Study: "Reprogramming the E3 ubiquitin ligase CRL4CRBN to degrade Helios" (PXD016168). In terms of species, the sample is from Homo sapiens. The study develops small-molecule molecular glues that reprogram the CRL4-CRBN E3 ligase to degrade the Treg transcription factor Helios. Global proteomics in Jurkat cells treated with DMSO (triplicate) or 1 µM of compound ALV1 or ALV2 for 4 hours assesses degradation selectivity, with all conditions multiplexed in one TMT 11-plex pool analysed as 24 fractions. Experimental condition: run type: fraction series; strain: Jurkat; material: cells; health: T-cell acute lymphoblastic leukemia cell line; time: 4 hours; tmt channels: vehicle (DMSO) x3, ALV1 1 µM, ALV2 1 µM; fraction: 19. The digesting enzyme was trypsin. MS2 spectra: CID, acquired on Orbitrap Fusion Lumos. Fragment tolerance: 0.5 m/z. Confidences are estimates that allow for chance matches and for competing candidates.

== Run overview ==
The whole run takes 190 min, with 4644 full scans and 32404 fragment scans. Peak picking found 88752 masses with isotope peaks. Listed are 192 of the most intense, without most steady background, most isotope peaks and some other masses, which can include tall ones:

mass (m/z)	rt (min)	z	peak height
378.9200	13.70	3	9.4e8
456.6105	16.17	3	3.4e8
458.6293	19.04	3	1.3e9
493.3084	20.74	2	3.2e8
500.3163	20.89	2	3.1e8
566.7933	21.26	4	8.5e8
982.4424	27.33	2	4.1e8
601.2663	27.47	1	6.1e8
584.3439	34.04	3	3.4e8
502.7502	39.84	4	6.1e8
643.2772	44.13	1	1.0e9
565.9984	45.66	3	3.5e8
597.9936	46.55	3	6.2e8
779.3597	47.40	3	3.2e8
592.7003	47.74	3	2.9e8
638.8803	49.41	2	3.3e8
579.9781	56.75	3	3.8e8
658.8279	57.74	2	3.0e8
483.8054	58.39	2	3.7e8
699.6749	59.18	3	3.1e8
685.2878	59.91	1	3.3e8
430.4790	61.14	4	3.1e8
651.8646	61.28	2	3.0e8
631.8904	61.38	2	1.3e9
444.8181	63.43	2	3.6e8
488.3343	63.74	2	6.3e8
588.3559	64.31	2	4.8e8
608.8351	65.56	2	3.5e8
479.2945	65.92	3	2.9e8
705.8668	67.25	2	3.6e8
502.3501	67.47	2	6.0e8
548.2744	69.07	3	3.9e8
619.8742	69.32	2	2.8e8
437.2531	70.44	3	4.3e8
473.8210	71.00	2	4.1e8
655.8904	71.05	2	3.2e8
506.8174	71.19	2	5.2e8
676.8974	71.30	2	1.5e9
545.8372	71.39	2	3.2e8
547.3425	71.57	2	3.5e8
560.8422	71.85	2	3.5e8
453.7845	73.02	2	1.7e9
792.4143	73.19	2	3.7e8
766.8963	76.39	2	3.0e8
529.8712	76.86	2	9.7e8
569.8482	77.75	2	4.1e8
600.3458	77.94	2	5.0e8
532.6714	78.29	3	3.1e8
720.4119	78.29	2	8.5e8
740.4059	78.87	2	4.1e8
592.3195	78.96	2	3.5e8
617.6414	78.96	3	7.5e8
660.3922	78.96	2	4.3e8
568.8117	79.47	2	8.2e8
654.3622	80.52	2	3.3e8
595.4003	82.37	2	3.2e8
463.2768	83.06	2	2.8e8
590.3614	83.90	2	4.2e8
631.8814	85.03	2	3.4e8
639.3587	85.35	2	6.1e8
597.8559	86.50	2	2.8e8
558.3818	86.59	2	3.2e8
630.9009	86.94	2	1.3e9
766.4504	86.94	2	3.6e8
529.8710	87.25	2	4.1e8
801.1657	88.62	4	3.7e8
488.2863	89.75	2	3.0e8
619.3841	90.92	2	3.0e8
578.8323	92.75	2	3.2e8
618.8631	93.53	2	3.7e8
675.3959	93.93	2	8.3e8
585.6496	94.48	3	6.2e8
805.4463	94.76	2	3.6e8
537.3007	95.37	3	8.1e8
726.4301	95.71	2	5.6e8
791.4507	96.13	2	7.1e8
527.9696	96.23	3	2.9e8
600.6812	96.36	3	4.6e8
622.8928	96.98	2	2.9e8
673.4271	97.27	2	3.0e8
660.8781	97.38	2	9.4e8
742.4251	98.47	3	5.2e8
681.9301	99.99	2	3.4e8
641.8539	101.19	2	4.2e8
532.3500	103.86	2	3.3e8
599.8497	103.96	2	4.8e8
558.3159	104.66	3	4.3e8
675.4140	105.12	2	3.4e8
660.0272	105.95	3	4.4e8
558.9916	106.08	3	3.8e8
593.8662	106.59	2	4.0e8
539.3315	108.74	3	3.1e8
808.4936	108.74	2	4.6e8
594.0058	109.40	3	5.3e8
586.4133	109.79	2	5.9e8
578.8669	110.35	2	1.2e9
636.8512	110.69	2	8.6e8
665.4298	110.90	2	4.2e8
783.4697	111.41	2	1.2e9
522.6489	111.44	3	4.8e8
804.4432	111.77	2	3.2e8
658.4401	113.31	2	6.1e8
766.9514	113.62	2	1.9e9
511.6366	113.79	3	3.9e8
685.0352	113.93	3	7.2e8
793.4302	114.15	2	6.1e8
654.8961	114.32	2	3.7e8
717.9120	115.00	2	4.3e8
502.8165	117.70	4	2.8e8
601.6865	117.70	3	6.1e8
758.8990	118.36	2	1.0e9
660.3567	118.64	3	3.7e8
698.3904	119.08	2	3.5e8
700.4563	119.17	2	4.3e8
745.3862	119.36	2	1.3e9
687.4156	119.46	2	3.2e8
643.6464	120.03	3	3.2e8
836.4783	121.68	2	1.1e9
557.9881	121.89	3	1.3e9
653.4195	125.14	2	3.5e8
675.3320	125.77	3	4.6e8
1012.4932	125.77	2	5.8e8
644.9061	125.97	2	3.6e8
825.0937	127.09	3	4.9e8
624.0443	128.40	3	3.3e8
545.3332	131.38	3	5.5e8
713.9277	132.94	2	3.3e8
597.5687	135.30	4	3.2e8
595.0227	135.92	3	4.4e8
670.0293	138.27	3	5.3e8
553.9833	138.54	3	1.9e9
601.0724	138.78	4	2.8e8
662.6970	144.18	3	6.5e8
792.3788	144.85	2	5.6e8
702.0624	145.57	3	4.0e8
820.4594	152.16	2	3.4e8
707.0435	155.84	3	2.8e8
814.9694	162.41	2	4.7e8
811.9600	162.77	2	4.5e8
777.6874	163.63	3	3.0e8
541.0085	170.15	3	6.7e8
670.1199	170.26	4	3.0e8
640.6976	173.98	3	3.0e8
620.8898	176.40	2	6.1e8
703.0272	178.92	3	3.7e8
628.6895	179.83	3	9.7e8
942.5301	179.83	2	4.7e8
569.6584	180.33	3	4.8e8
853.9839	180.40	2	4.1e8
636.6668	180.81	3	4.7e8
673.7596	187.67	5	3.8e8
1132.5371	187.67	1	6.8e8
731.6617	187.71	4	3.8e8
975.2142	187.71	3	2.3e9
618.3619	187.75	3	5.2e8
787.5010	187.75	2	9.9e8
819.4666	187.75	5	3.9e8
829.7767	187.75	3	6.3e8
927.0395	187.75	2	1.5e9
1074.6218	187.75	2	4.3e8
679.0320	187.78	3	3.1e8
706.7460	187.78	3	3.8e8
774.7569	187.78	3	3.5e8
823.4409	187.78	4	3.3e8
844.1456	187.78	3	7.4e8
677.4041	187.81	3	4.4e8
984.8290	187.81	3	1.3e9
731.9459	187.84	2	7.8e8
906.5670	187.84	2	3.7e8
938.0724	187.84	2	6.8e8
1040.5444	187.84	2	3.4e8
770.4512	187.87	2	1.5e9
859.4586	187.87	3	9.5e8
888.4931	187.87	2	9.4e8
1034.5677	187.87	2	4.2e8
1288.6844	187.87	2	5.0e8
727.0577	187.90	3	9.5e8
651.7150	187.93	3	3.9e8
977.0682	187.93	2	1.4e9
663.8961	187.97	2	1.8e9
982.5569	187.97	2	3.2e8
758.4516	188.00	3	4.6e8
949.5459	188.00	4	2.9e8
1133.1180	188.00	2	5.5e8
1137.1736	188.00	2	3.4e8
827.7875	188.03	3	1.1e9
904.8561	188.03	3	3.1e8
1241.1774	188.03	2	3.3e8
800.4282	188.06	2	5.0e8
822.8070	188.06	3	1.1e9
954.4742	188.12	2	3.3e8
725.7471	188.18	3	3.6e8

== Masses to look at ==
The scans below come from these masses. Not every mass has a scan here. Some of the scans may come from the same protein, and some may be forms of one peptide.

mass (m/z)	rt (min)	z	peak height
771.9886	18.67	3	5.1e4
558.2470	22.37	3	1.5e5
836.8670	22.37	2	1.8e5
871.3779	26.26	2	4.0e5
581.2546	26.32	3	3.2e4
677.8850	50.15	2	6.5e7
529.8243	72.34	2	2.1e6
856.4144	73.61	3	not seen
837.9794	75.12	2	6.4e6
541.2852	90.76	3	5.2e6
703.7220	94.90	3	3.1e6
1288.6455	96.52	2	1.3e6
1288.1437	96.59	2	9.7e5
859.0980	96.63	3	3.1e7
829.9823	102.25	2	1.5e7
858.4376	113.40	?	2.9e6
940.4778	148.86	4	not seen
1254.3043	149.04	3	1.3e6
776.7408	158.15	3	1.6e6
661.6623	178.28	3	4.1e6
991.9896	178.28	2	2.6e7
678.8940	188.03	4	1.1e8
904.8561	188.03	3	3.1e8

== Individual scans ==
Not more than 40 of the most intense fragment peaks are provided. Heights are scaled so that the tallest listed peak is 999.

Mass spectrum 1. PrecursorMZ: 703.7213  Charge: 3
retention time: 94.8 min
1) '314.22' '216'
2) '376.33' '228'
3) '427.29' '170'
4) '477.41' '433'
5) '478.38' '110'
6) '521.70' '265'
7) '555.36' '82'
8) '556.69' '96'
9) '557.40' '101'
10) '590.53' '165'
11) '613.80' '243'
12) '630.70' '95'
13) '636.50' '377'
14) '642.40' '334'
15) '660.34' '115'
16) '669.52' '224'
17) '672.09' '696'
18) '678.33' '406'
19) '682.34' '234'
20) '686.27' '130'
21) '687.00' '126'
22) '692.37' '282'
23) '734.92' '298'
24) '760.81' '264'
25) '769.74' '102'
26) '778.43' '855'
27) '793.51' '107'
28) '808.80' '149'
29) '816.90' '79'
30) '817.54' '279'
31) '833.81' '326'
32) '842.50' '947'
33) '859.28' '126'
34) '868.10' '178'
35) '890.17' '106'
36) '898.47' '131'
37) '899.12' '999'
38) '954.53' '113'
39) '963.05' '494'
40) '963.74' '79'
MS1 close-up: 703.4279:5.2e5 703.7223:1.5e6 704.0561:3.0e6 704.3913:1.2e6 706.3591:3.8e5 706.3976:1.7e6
Top candidate: NAQLQSLELAHADQLTK[TMT6plex]
Certainty: very high, 99%
From: Ankyrin repeat domain-containing protein 17 (ANKRD17, O75179)
Ions assigned:
314.22	b3
376.33	y1
427.29	b4
477.41	y2
478.38	y2 iso1
555.36	b5
590.53	y3
613.80	y9²⁺
642.40	b6
678.33	y10²⁺
734.92	y11²⁺
778.43	y12²⁺
816.90	b15²⁺
898.47	y14²⁺

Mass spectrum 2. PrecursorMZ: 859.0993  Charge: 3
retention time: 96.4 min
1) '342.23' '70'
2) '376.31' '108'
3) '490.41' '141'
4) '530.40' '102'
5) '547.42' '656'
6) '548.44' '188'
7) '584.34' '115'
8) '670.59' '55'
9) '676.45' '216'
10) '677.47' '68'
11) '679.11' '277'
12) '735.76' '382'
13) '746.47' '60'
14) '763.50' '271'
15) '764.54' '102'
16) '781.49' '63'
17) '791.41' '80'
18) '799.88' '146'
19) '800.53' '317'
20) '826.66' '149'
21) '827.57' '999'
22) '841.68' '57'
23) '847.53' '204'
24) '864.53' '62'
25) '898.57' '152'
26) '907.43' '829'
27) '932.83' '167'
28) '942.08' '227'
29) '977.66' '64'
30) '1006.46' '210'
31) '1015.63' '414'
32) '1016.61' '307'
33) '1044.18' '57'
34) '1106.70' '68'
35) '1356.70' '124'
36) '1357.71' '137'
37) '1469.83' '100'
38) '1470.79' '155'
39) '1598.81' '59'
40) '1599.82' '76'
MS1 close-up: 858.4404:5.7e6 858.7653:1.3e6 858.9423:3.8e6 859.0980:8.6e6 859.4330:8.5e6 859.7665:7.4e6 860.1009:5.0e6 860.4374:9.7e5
Top candidate: [TMT6plex]-AIEDEGGNPDEIEITSEGNK[TMT6plex]
Certainty: very high, 99%
From: Scaffold attachment factor B1 (SAFB, Q15424)
Ions assigned:
376.31	y1
490.41	y2
530.40	y3-NH3
547.42	y3
548.44	y3 iso1
676.45	y4
677.47	y4 iso1
679.11	b11²⁺
735.76	b12²⁺
746.47	y5-NH3
763.50	y5
764.54	y5 iso1
799.88	b13²⁺
847.53	y6-NH3 or b14-H2O²⁺
864.53	y6
907.43	b15²⁺
977.66	y7
1106.70	y8
1356.70	b11
1469.83	b12
1598.81	b13

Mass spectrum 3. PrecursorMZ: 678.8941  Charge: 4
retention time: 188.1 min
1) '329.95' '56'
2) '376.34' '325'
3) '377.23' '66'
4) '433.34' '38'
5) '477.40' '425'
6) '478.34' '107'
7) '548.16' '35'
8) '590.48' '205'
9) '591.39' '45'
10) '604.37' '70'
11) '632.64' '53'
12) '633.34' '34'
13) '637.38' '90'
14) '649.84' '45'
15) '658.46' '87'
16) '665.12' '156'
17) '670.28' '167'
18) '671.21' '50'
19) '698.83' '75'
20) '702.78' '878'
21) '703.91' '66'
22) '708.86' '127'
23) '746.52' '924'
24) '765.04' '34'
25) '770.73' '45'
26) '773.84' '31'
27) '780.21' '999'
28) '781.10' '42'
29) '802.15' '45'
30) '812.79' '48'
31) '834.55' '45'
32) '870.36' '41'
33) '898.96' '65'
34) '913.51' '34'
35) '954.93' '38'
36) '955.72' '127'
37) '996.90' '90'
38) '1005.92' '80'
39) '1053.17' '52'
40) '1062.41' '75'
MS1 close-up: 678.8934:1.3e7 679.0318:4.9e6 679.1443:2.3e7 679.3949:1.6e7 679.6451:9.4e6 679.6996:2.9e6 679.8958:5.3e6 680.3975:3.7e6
Top candidate: [TMT6plex]-QLNHFWEIVVQDGITLITK[TMT6plex]
Certainty: very high, 99%
From: X-ray repair cross-complementing protein 5 (XRCC5, P13010)
Ions assigned:
376.34	y1
377.23	y1 iso1
477.40	y2
478.34	y2 iso1
590.48	y3
591.39	y3 iso1
708.86	y11²⁺
765.04	y12²⁺
812.79	b11²⁺
1005.92	b15²⁺
1053.17	b16-H2O²⁺
1062.41	b16²⁺

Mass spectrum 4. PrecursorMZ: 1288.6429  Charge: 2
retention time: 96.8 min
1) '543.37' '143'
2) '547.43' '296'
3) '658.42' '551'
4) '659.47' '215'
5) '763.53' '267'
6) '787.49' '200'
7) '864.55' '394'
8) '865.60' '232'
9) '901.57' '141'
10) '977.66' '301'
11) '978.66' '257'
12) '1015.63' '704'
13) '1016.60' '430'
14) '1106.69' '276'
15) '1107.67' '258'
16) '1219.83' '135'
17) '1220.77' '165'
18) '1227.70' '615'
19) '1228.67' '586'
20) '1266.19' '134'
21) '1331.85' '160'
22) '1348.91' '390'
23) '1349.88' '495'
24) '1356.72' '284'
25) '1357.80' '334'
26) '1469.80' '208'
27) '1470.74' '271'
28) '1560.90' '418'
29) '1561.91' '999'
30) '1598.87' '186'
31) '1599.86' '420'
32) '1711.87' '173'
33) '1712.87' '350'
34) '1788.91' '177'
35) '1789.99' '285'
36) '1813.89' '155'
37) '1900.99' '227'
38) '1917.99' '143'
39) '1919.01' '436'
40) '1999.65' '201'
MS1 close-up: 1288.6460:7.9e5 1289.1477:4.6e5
Top candidate: [TMT6plex]-AIEDEGGNPDEIEITSEGNK[TMT6plex] with an M+1 precursor
Certainty: high, 85%
Next best: [TMT6plex]-AIEDEGGN[Deamidated]PDEIEITSEGNK[TMT6plex] - very low, 15%
From: Scaffold attachment factor B1 (SAFB, Q15424)
Ions assigned (first sequence):
543.37	b3
547.43	y3
658.42	b4
763.53	y5
787.49	b5
864.55	y6
865.60	y6 iso1
901.57	b7
977.66	y7
1015.63	b8
1016.60	b8 iso1
1106.69	y8
1219.83	y9
1227.70	b10
1228.67	b10 iso1
1331.85	y10-NH3
1348.91	y10
1356.72	b11
1469.80	b12
1560.90	y12
1598.87	b13
1711.87	b14
1788.91	y15
1900.99	y16-NH3
1917.99	y16

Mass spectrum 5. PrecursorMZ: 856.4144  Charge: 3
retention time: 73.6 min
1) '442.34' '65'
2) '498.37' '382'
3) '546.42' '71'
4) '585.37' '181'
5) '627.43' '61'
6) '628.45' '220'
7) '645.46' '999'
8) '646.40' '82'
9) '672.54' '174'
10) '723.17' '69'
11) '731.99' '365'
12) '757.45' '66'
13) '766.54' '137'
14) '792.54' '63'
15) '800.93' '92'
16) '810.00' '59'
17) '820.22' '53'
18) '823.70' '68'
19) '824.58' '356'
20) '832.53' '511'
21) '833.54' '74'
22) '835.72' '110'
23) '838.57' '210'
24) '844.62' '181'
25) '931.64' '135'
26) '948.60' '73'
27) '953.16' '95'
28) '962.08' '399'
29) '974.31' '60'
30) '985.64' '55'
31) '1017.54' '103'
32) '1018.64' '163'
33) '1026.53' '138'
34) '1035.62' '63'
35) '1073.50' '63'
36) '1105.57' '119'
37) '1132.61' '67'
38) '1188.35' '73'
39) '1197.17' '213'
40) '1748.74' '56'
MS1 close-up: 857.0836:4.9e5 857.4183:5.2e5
Top candidate: [TMT6plex]-QTSVPDQM[Oxidation]DNTSSVC[Carbamidomethyl]SSPLIR
Certainty: very high, 99%
From: Sorting nexin-16 (SNX16, P57768)
Ions assigned:
442.34	b2-NH3
498.37	y4
546.42	b3
585.37	y5
627.43	b4-H2O
628.45	b4-NH3
645.46	b4
646.40	b4 iso1
672.54	y6
723.17	b11-H2O²⁺
731.99	b11²⁺
766.54	b12-H2O²⁺
810.00	b13-H2O²⁺
832.53	y7
833.54	y7 iso1
931.64	y8
948.60	b15²⁺
953.16	y17-H2O²⁺
962.08	y17²⁺
985.64	b7
1018.64	y9
1026.53	b17-H2O²⁺
1035.62	b17²⁺
1105.57	y10 or y20²⁺
1132.61	b8
1188.35	b20-H2O²⁺
1197.17	b20²⁺

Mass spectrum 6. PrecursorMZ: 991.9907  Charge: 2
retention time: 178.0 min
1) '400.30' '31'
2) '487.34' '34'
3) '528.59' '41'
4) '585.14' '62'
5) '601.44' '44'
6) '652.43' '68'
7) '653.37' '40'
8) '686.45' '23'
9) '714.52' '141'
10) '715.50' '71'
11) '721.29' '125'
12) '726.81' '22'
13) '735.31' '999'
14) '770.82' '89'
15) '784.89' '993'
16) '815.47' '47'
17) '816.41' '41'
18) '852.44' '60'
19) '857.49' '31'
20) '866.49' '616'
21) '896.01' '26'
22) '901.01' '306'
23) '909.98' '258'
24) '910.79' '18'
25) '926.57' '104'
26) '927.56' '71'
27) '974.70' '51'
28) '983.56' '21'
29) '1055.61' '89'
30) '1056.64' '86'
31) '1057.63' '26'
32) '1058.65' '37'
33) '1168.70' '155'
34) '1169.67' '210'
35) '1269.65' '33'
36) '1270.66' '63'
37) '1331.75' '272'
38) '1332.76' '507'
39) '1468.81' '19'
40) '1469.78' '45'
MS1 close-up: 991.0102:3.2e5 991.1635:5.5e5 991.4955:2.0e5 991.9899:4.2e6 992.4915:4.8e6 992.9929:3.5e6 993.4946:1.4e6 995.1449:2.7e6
Top candidate: [TMT6plex]-QENLPDEIYHVYSF
Certainty: very high, 99%
From: N-terminal Xaa-Pro-Lys N-methyltransferase 1 (NTMT1, Q9BV86)
Ions assigned:
487.34	b2
601.44	b3
652.43	y5
686.45	a4
714.52	b4
715.50	b4 iso1
735.31	b10²⁺
784.89	b11²⁺
815.47	y6
926.57	b6
927.56	b6 iso1
1055.61	b7
1168.70	b8
1269.65	y10
1331.75	b9
1468.81	b10

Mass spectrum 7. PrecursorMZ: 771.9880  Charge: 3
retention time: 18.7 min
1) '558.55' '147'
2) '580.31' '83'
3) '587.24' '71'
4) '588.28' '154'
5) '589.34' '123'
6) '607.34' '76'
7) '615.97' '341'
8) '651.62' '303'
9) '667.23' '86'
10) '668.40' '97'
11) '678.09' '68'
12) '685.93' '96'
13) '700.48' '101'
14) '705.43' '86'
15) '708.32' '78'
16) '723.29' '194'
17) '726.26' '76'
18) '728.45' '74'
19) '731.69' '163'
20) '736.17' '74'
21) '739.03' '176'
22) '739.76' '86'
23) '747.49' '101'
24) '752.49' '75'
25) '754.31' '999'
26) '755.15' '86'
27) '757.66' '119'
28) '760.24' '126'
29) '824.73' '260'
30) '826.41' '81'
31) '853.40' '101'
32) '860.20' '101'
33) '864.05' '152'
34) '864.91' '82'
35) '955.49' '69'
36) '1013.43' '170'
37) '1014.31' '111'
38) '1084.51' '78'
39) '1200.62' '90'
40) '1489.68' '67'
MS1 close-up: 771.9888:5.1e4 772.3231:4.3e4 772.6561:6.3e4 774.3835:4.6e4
Top candidate: [TMT6plex]-TQETHEC[Carbamidomethyl]DAC[Carbamidomethyl]GEAFNC[Carbamidomethyl]R
Certainty: very high, 99%
From: Zinc finger protein 189 (ZNF189, O75820)
Ions assigned:
558.55	b7²⁺
588.28	b3
615.97	b8²⁺
651.62	b9²⁺
667.23	y5
731.69	b10²⁺
760.24	b11²⁺
824.73	b12²⁺
826.41	b5
853.40	y7
860.20	b13²⁺
864.05	y14²⁺
955.49	b6
1013.43	y8
1014.31	y8 iso1
1084.51	y9

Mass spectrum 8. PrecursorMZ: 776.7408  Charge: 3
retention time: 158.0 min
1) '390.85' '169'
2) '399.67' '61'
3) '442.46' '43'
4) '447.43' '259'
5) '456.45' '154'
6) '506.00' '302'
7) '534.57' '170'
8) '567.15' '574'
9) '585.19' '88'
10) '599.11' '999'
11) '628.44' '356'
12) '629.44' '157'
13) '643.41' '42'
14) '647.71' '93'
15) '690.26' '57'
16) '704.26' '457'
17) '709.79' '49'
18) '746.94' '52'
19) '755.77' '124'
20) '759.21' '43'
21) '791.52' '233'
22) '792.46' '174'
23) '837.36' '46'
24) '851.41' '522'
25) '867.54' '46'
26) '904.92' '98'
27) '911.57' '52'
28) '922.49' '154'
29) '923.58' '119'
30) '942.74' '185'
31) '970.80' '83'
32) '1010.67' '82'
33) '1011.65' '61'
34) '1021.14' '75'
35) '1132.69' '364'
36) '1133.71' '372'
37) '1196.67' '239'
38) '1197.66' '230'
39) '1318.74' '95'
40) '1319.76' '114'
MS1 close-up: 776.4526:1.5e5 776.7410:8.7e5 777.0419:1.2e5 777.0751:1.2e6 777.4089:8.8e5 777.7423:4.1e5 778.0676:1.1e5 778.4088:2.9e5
Top candidate: [TMT6plex]-HC[Carbamidomethyl]ALSLVGEPIMYPEINR
Certainty: very high, 99%
From: S-adenosyl-L-methionine-dependent tRNA 4-demethylwyosine synthase TYW1 (TYW1, Q9NV66) (or a close relative)
Ions assigned:
399.67	b5²⁺
456.45	b6²⁺
506.00	b7²⁺
534.57	b8²⁺
567.15	y9²⁺
599.11	b9²⁺
628.44	y5
629.44	y5 iso1
647.71	b10²⁺
704.26	b11²⁺
709.79	y12²⁺
791.52	y6
851.41	b13²⁺
911.57	b6
922.49	y7
1010.67	b7
1132.69	y9
1196.67	b9
1318.74	y11

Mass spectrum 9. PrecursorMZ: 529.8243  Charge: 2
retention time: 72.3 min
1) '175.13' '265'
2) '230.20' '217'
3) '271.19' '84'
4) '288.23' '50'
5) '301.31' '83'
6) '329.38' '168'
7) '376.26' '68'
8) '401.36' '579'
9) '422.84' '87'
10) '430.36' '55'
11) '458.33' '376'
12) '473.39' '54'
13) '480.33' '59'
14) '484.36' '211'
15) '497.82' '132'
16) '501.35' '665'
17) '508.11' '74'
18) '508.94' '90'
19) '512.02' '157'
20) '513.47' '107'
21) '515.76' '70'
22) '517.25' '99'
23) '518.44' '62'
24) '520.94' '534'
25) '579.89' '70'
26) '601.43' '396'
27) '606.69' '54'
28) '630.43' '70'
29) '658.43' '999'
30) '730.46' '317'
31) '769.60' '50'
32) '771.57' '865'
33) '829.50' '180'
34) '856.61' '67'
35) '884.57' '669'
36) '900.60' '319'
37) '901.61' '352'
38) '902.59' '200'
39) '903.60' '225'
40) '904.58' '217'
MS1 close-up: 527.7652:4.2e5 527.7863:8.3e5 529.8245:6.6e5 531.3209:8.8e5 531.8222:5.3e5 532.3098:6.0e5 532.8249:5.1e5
Top candidate: [TMT6plex]-VEAELLR
Certainty: high, 95%
From: Low-density lipoprotein receptor-related protein 12 (LRP12, Q9Y561)
Ions assigned:
175.13	y1
271.19	y2-NH3
288.23	y2
301.31	a1
329.38	b1
401.36	y3
430.36	a2
458.33	b2
501.35	a3
520.94	precursor-H2O²⁺
601.43	y5
630.43	a4
658.43	b4
730.46	y6
771.57	b5
856.61	a6
884.57	b6

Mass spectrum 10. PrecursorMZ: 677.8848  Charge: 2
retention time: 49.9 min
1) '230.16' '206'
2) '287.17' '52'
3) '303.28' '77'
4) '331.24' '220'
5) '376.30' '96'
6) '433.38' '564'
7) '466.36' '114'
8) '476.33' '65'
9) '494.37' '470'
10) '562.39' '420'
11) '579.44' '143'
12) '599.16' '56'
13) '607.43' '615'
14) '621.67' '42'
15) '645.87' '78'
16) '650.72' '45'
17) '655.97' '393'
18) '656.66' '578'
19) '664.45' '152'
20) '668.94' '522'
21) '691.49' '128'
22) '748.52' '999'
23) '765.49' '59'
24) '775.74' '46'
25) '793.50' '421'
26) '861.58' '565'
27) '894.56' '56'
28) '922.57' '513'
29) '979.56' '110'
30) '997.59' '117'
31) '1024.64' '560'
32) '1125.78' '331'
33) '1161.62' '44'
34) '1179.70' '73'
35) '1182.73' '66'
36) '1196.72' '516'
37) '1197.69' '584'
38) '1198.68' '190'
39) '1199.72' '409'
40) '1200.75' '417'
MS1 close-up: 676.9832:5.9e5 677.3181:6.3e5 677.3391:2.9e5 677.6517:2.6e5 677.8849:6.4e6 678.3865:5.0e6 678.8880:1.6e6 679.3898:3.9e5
Top candidate: [TMT6plex]-TYLGEEGK[TMT6plex]
Certainty: very high, 99%
From: N-terminal Xaa-Pro-Lys N-methyltransferase 1 (NTMT1, Q9BV86)
Ions assigned:
303.28	a1
331.24	b1
376.30	y1
433.38	y2
466.36	a2
476.33	b2-H2O
494.37	b2
562.39	y3
579.44	a3
607.43	b3
664.45	b4
668.94	precursor-H2O²⁺
691.49	y4
748.52	y5
765.49	a5
793.50	b5
861.58	y6
894.56	a6
922.57	b6
979.56	b7
1024.64	y7

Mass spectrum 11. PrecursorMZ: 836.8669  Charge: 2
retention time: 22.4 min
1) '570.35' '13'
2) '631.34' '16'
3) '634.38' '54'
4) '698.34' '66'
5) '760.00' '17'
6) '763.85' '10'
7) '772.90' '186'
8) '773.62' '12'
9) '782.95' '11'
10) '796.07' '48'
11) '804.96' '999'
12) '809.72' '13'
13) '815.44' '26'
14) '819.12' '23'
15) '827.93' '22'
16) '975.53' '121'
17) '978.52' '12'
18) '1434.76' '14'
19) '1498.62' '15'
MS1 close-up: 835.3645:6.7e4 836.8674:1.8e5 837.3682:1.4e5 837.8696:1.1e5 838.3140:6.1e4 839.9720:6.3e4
Top candidate: [TMT6plex]-SWQGTADGGM[Oxidation]M[Oxidation]DR
Certainty: high, 90%
From: Scaffold attachment factor B1 (SAFB, Q15424)
Ions assigned:
631.34	b3
698.34	y6
796.07	y7-NH3
827.93	precursor-H2O²⁺
975.53	b7
1498.62	b12

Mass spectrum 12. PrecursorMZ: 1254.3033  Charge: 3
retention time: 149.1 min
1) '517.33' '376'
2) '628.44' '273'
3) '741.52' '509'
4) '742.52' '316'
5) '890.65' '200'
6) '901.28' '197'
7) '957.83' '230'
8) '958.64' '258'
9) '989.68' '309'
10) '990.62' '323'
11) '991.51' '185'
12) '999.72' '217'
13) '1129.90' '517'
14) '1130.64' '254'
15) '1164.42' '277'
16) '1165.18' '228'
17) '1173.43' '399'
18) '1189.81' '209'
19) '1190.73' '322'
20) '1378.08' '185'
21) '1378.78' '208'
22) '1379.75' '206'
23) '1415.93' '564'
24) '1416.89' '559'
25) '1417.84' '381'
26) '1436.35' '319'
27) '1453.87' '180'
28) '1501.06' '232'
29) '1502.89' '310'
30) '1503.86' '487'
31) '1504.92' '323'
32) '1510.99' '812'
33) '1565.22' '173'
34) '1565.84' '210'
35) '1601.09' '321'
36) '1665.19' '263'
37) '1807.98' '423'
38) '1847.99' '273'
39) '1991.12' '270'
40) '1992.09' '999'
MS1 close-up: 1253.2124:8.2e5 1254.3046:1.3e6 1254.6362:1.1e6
Top candidate: [TMT6plex]-SSSHLPAN[Deamidated]SQDVQGYITNQSPESIVEEAQGK[TMT6plex] with an M+1 precursor
Certainty: very low, 35%
Next best: [TMT6plex]-SSSHLPANSQDVQGYITNQSPESIVEEAQGK[TMT6plex] with an M+2 precursor - very low, 30%; [TMT6plex]-SSSHLPANSQ[Deamidated]DVQGYITNQSPESIVEEAQGK[TMT6plex] with an M+1 precursor - very low, 10%; [TMT6plex]-SSSHLPANSQDVQ[Deamidated]GYITNQSPESIVEEAQGK[TMT6plex] with an M+1 precursor - very low, 5%
From: Ankyrin repeat domain-containing protein 17 (ANKRD17, O75179)
Ions assigned (first sequence):
628.44	b4
741.52	b5
742.52	b5 iso1
890.65	y6
901.28	b15²⁺
989.68	y7
999.72	b17-H2O²⁺
1129.90	b19²⁺
1164.42	b20-H2O²⁺
1173.43	b20²⁺
1189.81	y9
1415.93	y11
1416.89	y11 iso1
1453.87	b12
1502.89	y12
1565.22	b27²⁺

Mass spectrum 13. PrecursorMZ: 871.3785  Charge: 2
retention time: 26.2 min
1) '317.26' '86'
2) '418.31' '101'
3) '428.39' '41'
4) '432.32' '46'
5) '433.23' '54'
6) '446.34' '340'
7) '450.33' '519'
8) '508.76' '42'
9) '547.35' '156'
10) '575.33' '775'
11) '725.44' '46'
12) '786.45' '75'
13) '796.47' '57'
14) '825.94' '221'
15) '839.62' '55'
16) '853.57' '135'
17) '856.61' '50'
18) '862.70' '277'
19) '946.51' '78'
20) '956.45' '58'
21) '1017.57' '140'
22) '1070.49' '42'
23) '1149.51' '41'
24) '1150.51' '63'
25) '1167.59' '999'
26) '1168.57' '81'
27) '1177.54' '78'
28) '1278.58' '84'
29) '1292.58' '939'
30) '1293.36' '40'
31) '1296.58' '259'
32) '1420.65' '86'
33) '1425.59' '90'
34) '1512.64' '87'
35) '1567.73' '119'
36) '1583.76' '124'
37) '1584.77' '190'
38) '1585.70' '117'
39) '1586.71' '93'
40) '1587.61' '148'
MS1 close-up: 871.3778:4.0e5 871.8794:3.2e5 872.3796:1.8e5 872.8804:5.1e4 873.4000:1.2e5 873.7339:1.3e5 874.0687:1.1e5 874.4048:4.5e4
Top candidate: [TMT6plex]-SEEPNC[Carbamidomethyl]AC[Carbamidomethyl]DQFR
Certainty: very high, 99%
From: Low-density lipoprotein receptor-related protein 12 (LRP12, Q9Y561)
Ions assigned:
317.26	b1
418.31	a2
428.39	b2-H2O
432.32	y3-H2O
433.23	y3-NH3
446.34	b2
450.33	y3
547.35	a3 or y4-H2O
575.33	b3
725.44	y5
786.45	b5
796.47	y6
862.70	precursor-H2O²⁺
946.51	b6
956.45	y7
1017.57	b7
1070.49	y8
1149.51	y9-H2O
1150.51	y9-NH3
1167.59	y9
1168.57	y9 iso1
1177.54	b8
1278.58	y10-H2O
1292.58	b9
1296.58	y10
1420.65	b10
1425.59	y11
1567.73	b11

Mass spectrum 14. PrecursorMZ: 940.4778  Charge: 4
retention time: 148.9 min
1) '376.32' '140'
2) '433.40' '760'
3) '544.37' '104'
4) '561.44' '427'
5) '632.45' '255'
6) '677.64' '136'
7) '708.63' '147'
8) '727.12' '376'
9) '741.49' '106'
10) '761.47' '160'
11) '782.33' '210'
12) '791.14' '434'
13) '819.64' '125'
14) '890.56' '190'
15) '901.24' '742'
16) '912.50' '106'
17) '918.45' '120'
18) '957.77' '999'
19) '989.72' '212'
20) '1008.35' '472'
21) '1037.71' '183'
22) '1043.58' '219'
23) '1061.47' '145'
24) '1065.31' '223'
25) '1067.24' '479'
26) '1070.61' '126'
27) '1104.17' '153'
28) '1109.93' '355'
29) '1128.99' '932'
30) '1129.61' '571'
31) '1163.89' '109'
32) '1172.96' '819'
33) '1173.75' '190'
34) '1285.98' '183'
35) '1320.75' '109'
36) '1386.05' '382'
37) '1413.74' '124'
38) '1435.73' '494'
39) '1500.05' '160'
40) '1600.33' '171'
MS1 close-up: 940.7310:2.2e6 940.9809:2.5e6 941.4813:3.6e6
Top candidate: [TMT6plex]-SSSHLPANSQDVQGYITNQSPESIVEEAQGK[TMT6plex]
Certainty: very high, 99%
From: Ankyrin repeat domain-containing protein 17 (ANKRD17, O75179)
Ions assigned:
376.32	y1
433.40	y2
544.37	y3-NH3
561.44	y3
632.45	y4
677.64	b11²⁺
708.63	y11²⁺
727.12	b12²⁺
741.49	b5
761.47	y5
791.14	b13²⁺
819.64	b14²⁺
890.56	y6
901.24	b15²⁺
957.77	b16²⁺
989.72	y7
1008.35	b17²⁺
1061.47	y17²⁺
1065.31	b18²⁺
1128.99	b19²⁺
1163.89	b20-H2O²⁺
1172.96	b20²⁺
1285.98	b22²⁺
1386.05	b24²⁺
1500.05	b26²⁺

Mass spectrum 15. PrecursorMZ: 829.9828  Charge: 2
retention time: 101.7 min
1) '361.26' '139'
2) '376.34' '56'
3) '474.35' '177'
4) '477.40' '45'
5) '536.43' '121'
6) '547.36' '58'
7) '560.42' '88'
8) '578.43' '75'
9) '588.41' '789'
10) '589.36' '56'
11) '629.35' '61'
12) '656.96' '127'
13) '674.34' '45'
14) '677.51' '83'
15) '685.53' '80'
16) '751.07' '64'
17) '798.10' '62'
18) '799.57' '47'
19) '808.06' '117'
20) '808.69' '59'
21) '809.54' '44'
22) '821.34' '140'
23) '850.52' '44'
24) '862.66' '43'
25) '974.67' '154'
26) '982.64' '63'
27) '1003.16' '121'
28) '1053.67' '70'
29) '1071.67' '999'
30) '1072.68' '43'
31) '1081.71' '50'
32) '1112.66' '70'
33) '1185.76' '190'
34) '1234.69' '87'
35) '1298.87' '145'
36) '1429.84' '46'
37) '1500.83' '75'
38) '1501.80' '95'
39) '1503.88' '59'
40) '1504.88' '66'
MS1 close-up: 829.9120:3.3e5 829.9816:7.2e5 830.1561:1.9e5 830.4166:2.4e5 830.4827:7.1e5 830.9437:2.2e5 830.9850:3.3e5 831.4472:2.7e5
Top candidate: [TMT6plex]-MLNPPAEVTTK[TMT6plex]
Certainty: very high, 99%
From: X-ray repair cross-complementing protein 5 (XRCC5, P13010)
Ions assigned:
361.26	b1
376.34	y1
474.35	b2
477.40	y2
536.43	y8²⁺
560.42	a3
578.43	y3
588.41	b3
589.36	b3 iso1
677.51	y4
685.53	b4
821.34	precursor-H2O²⁺
974.67	y7
982.64	b7
1071.67	y8
1072.68	y8 iso1
1081.71	b8
1185.76	y9
1298.87	y10

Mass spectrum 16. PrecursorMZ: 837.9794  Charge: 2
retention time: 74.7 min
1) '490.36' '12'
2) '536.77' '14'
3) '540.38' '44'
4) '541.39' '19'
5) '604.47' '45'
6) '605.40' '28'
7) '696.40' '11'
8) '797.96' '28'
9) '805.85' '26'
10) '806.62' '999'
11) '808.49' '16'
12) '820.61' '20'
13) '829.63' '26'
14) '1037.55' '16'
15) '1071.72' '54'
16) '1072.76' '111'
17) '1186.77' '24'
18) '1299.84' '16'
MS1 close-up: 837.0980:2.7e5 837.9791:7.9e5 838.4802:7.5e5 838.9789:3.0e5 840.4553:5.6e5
Compared with scan 15, this peptide measures about 15.99 Da heavier. The peaks in common include scan 15's y8. Shifted by that mass: scan 15's b2 to 490.36, b3 to 604.47.
Top candidate: [TMT6plex]-M[Oxidation]LNPPAEVTTK[TMT6plex]
Certainty: high, 95%
From: X-ray repair cross-complementing protein 5 (XRCC5, P13010)
Ions assigned:
490.36	b2
604.47	b3
806.62	y5
1071.72	y8
1299.84	b10

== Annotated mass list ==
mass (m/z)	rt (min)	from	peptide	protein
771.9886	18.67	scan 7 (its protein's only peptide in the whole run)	[TMT6plex]-TQETHEC[Carbamidomethyl]DAC[Carbamidomethyl]GEAFNC[Carbamidomethyl]R	ZNF189 (rests on one peptide)
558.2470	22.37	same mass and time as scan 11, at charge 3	[TMT6plex]-SWQGTADGGM[Oxidation]M[Oxidation]DR	SAFB
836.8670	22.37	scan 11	[TMT6plex]-SWQGTADGGM[Oxidation]M[Oxidation]DR	SAFB
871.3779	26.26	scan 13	[TMT6plex]-SEEPNC[Carbamidomethyl]AC[Carbamidomethyl]DQFR	LRP12
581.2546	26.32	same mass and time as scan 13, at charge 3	[TMT6plex]-SEEPNC[Carbamidomethyl]AC[Carbamidomethyl]DQFR	LRP12
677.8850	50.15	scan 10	[TMT6plex]-TYLGEEGK[TMT6plex]	NTMT1
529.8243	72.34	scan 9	[TMT6plex]-VEAELLR	LRP12
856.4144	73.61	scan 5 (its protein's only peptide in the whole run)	[TMT6plex]-QTSVPDQM[Oxidation]DNTSSVC[Carbamidomethyl]SSPLIR	SNX16 (rests on one peptide)
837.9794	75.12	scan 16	[TMT6plex]-M[Oxidation]LNPPAEVTTK[TMT6plex]	XRCC5
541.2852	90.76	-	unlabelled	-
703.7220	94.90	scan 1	NAQLQSLELAHADQLTK[TMT6plex]	ANKRD17
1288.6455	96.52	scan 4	[TMT6plex]-AIEDEGGNPDEIEITSEGNK[TMT6plex] with an M+1 precursor	SAFB
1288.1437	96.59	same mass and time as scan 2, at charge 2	[TMT6plex]-AIEDEGGNPDEIEITSEGNK[TMT6plex]	SAFB
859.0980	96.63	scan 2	[TMT6plex]-AIEDEGGNPDEIEITSEGNK[TMT6plex]	SAFB
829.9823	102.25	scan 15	[TMT6plex]-MLNPPAEVTTK[TMT6plex]	XRCC5
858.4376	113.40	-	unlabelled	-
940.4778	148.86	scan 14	[TMT6plex]-SSSHLPANSQDVQGYITNQSPESIVEEAQGK[TMT6plex]	ANKRD17
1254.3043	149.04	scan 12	[TMT6plex]-SSSHLPAN[Deamidated]SQDVQGYITNQSPESIVEEAQGK[TMT6plex] with an M+1 precursor (uncertain)	ANKRD17
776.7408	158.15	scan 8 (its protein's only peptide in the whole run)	[TMT6plex]-HC[Carbamidomethyl]ALSLVGEPIMYPEINR	TYW1 (or a close relative) (rests on one peptide)
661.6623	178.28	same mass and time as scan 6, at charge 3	[TMT6plex]-QENLPDEIYHVYSF	NTMT1
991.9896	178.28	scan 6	[TMT6plex]-QENLPDEIYHVYSF	NTMT1
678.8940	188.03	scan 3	[TMT6plex]-QLNHFWEIVVQDGITLITK[TMT6plex]	XRCC5
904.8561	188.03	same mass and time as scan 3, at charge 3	[TMT6plex]-QLNHFWEIVVQDGITLITK[TMT6plex]	XRCC5

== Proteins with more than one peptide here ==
- Scans 1, 12 and 14: 2 peptides of Ankyrin repeat domain-containing protein 17 (ANKRD17, O75179). These scans cover residues 784-814 and 829-845 of its 2603 residues.
- Scans 2, 4 and 11: 2 peptides of Scaffold attachment factor B1 (SAFB, Q15424). These scans cover residues 64-83 and 832-844 of its 915 residues.
- Scans 3, 15 and 16: 2 peptides of X-ray repair cross-complementing protein 5 (XRCC5, P13010). These scans cover residues 515-525 and 670-688 of its 732 residues.
- Scans 6 and 10: 2 peptides of N-terminal Xaa-Pro-Lys N-methyltransferase 1 (NTMT1, Q9BV86). These scans cover residues 102-109 and 207-220 of its 223 residues.
- Scans 9 and 13: 2 peptides of Low-density lipoprotein receptor-related protein 12 (LRP12, Q9Y561). These scans cover residues 161-172 and 536-542 of its 859 residues.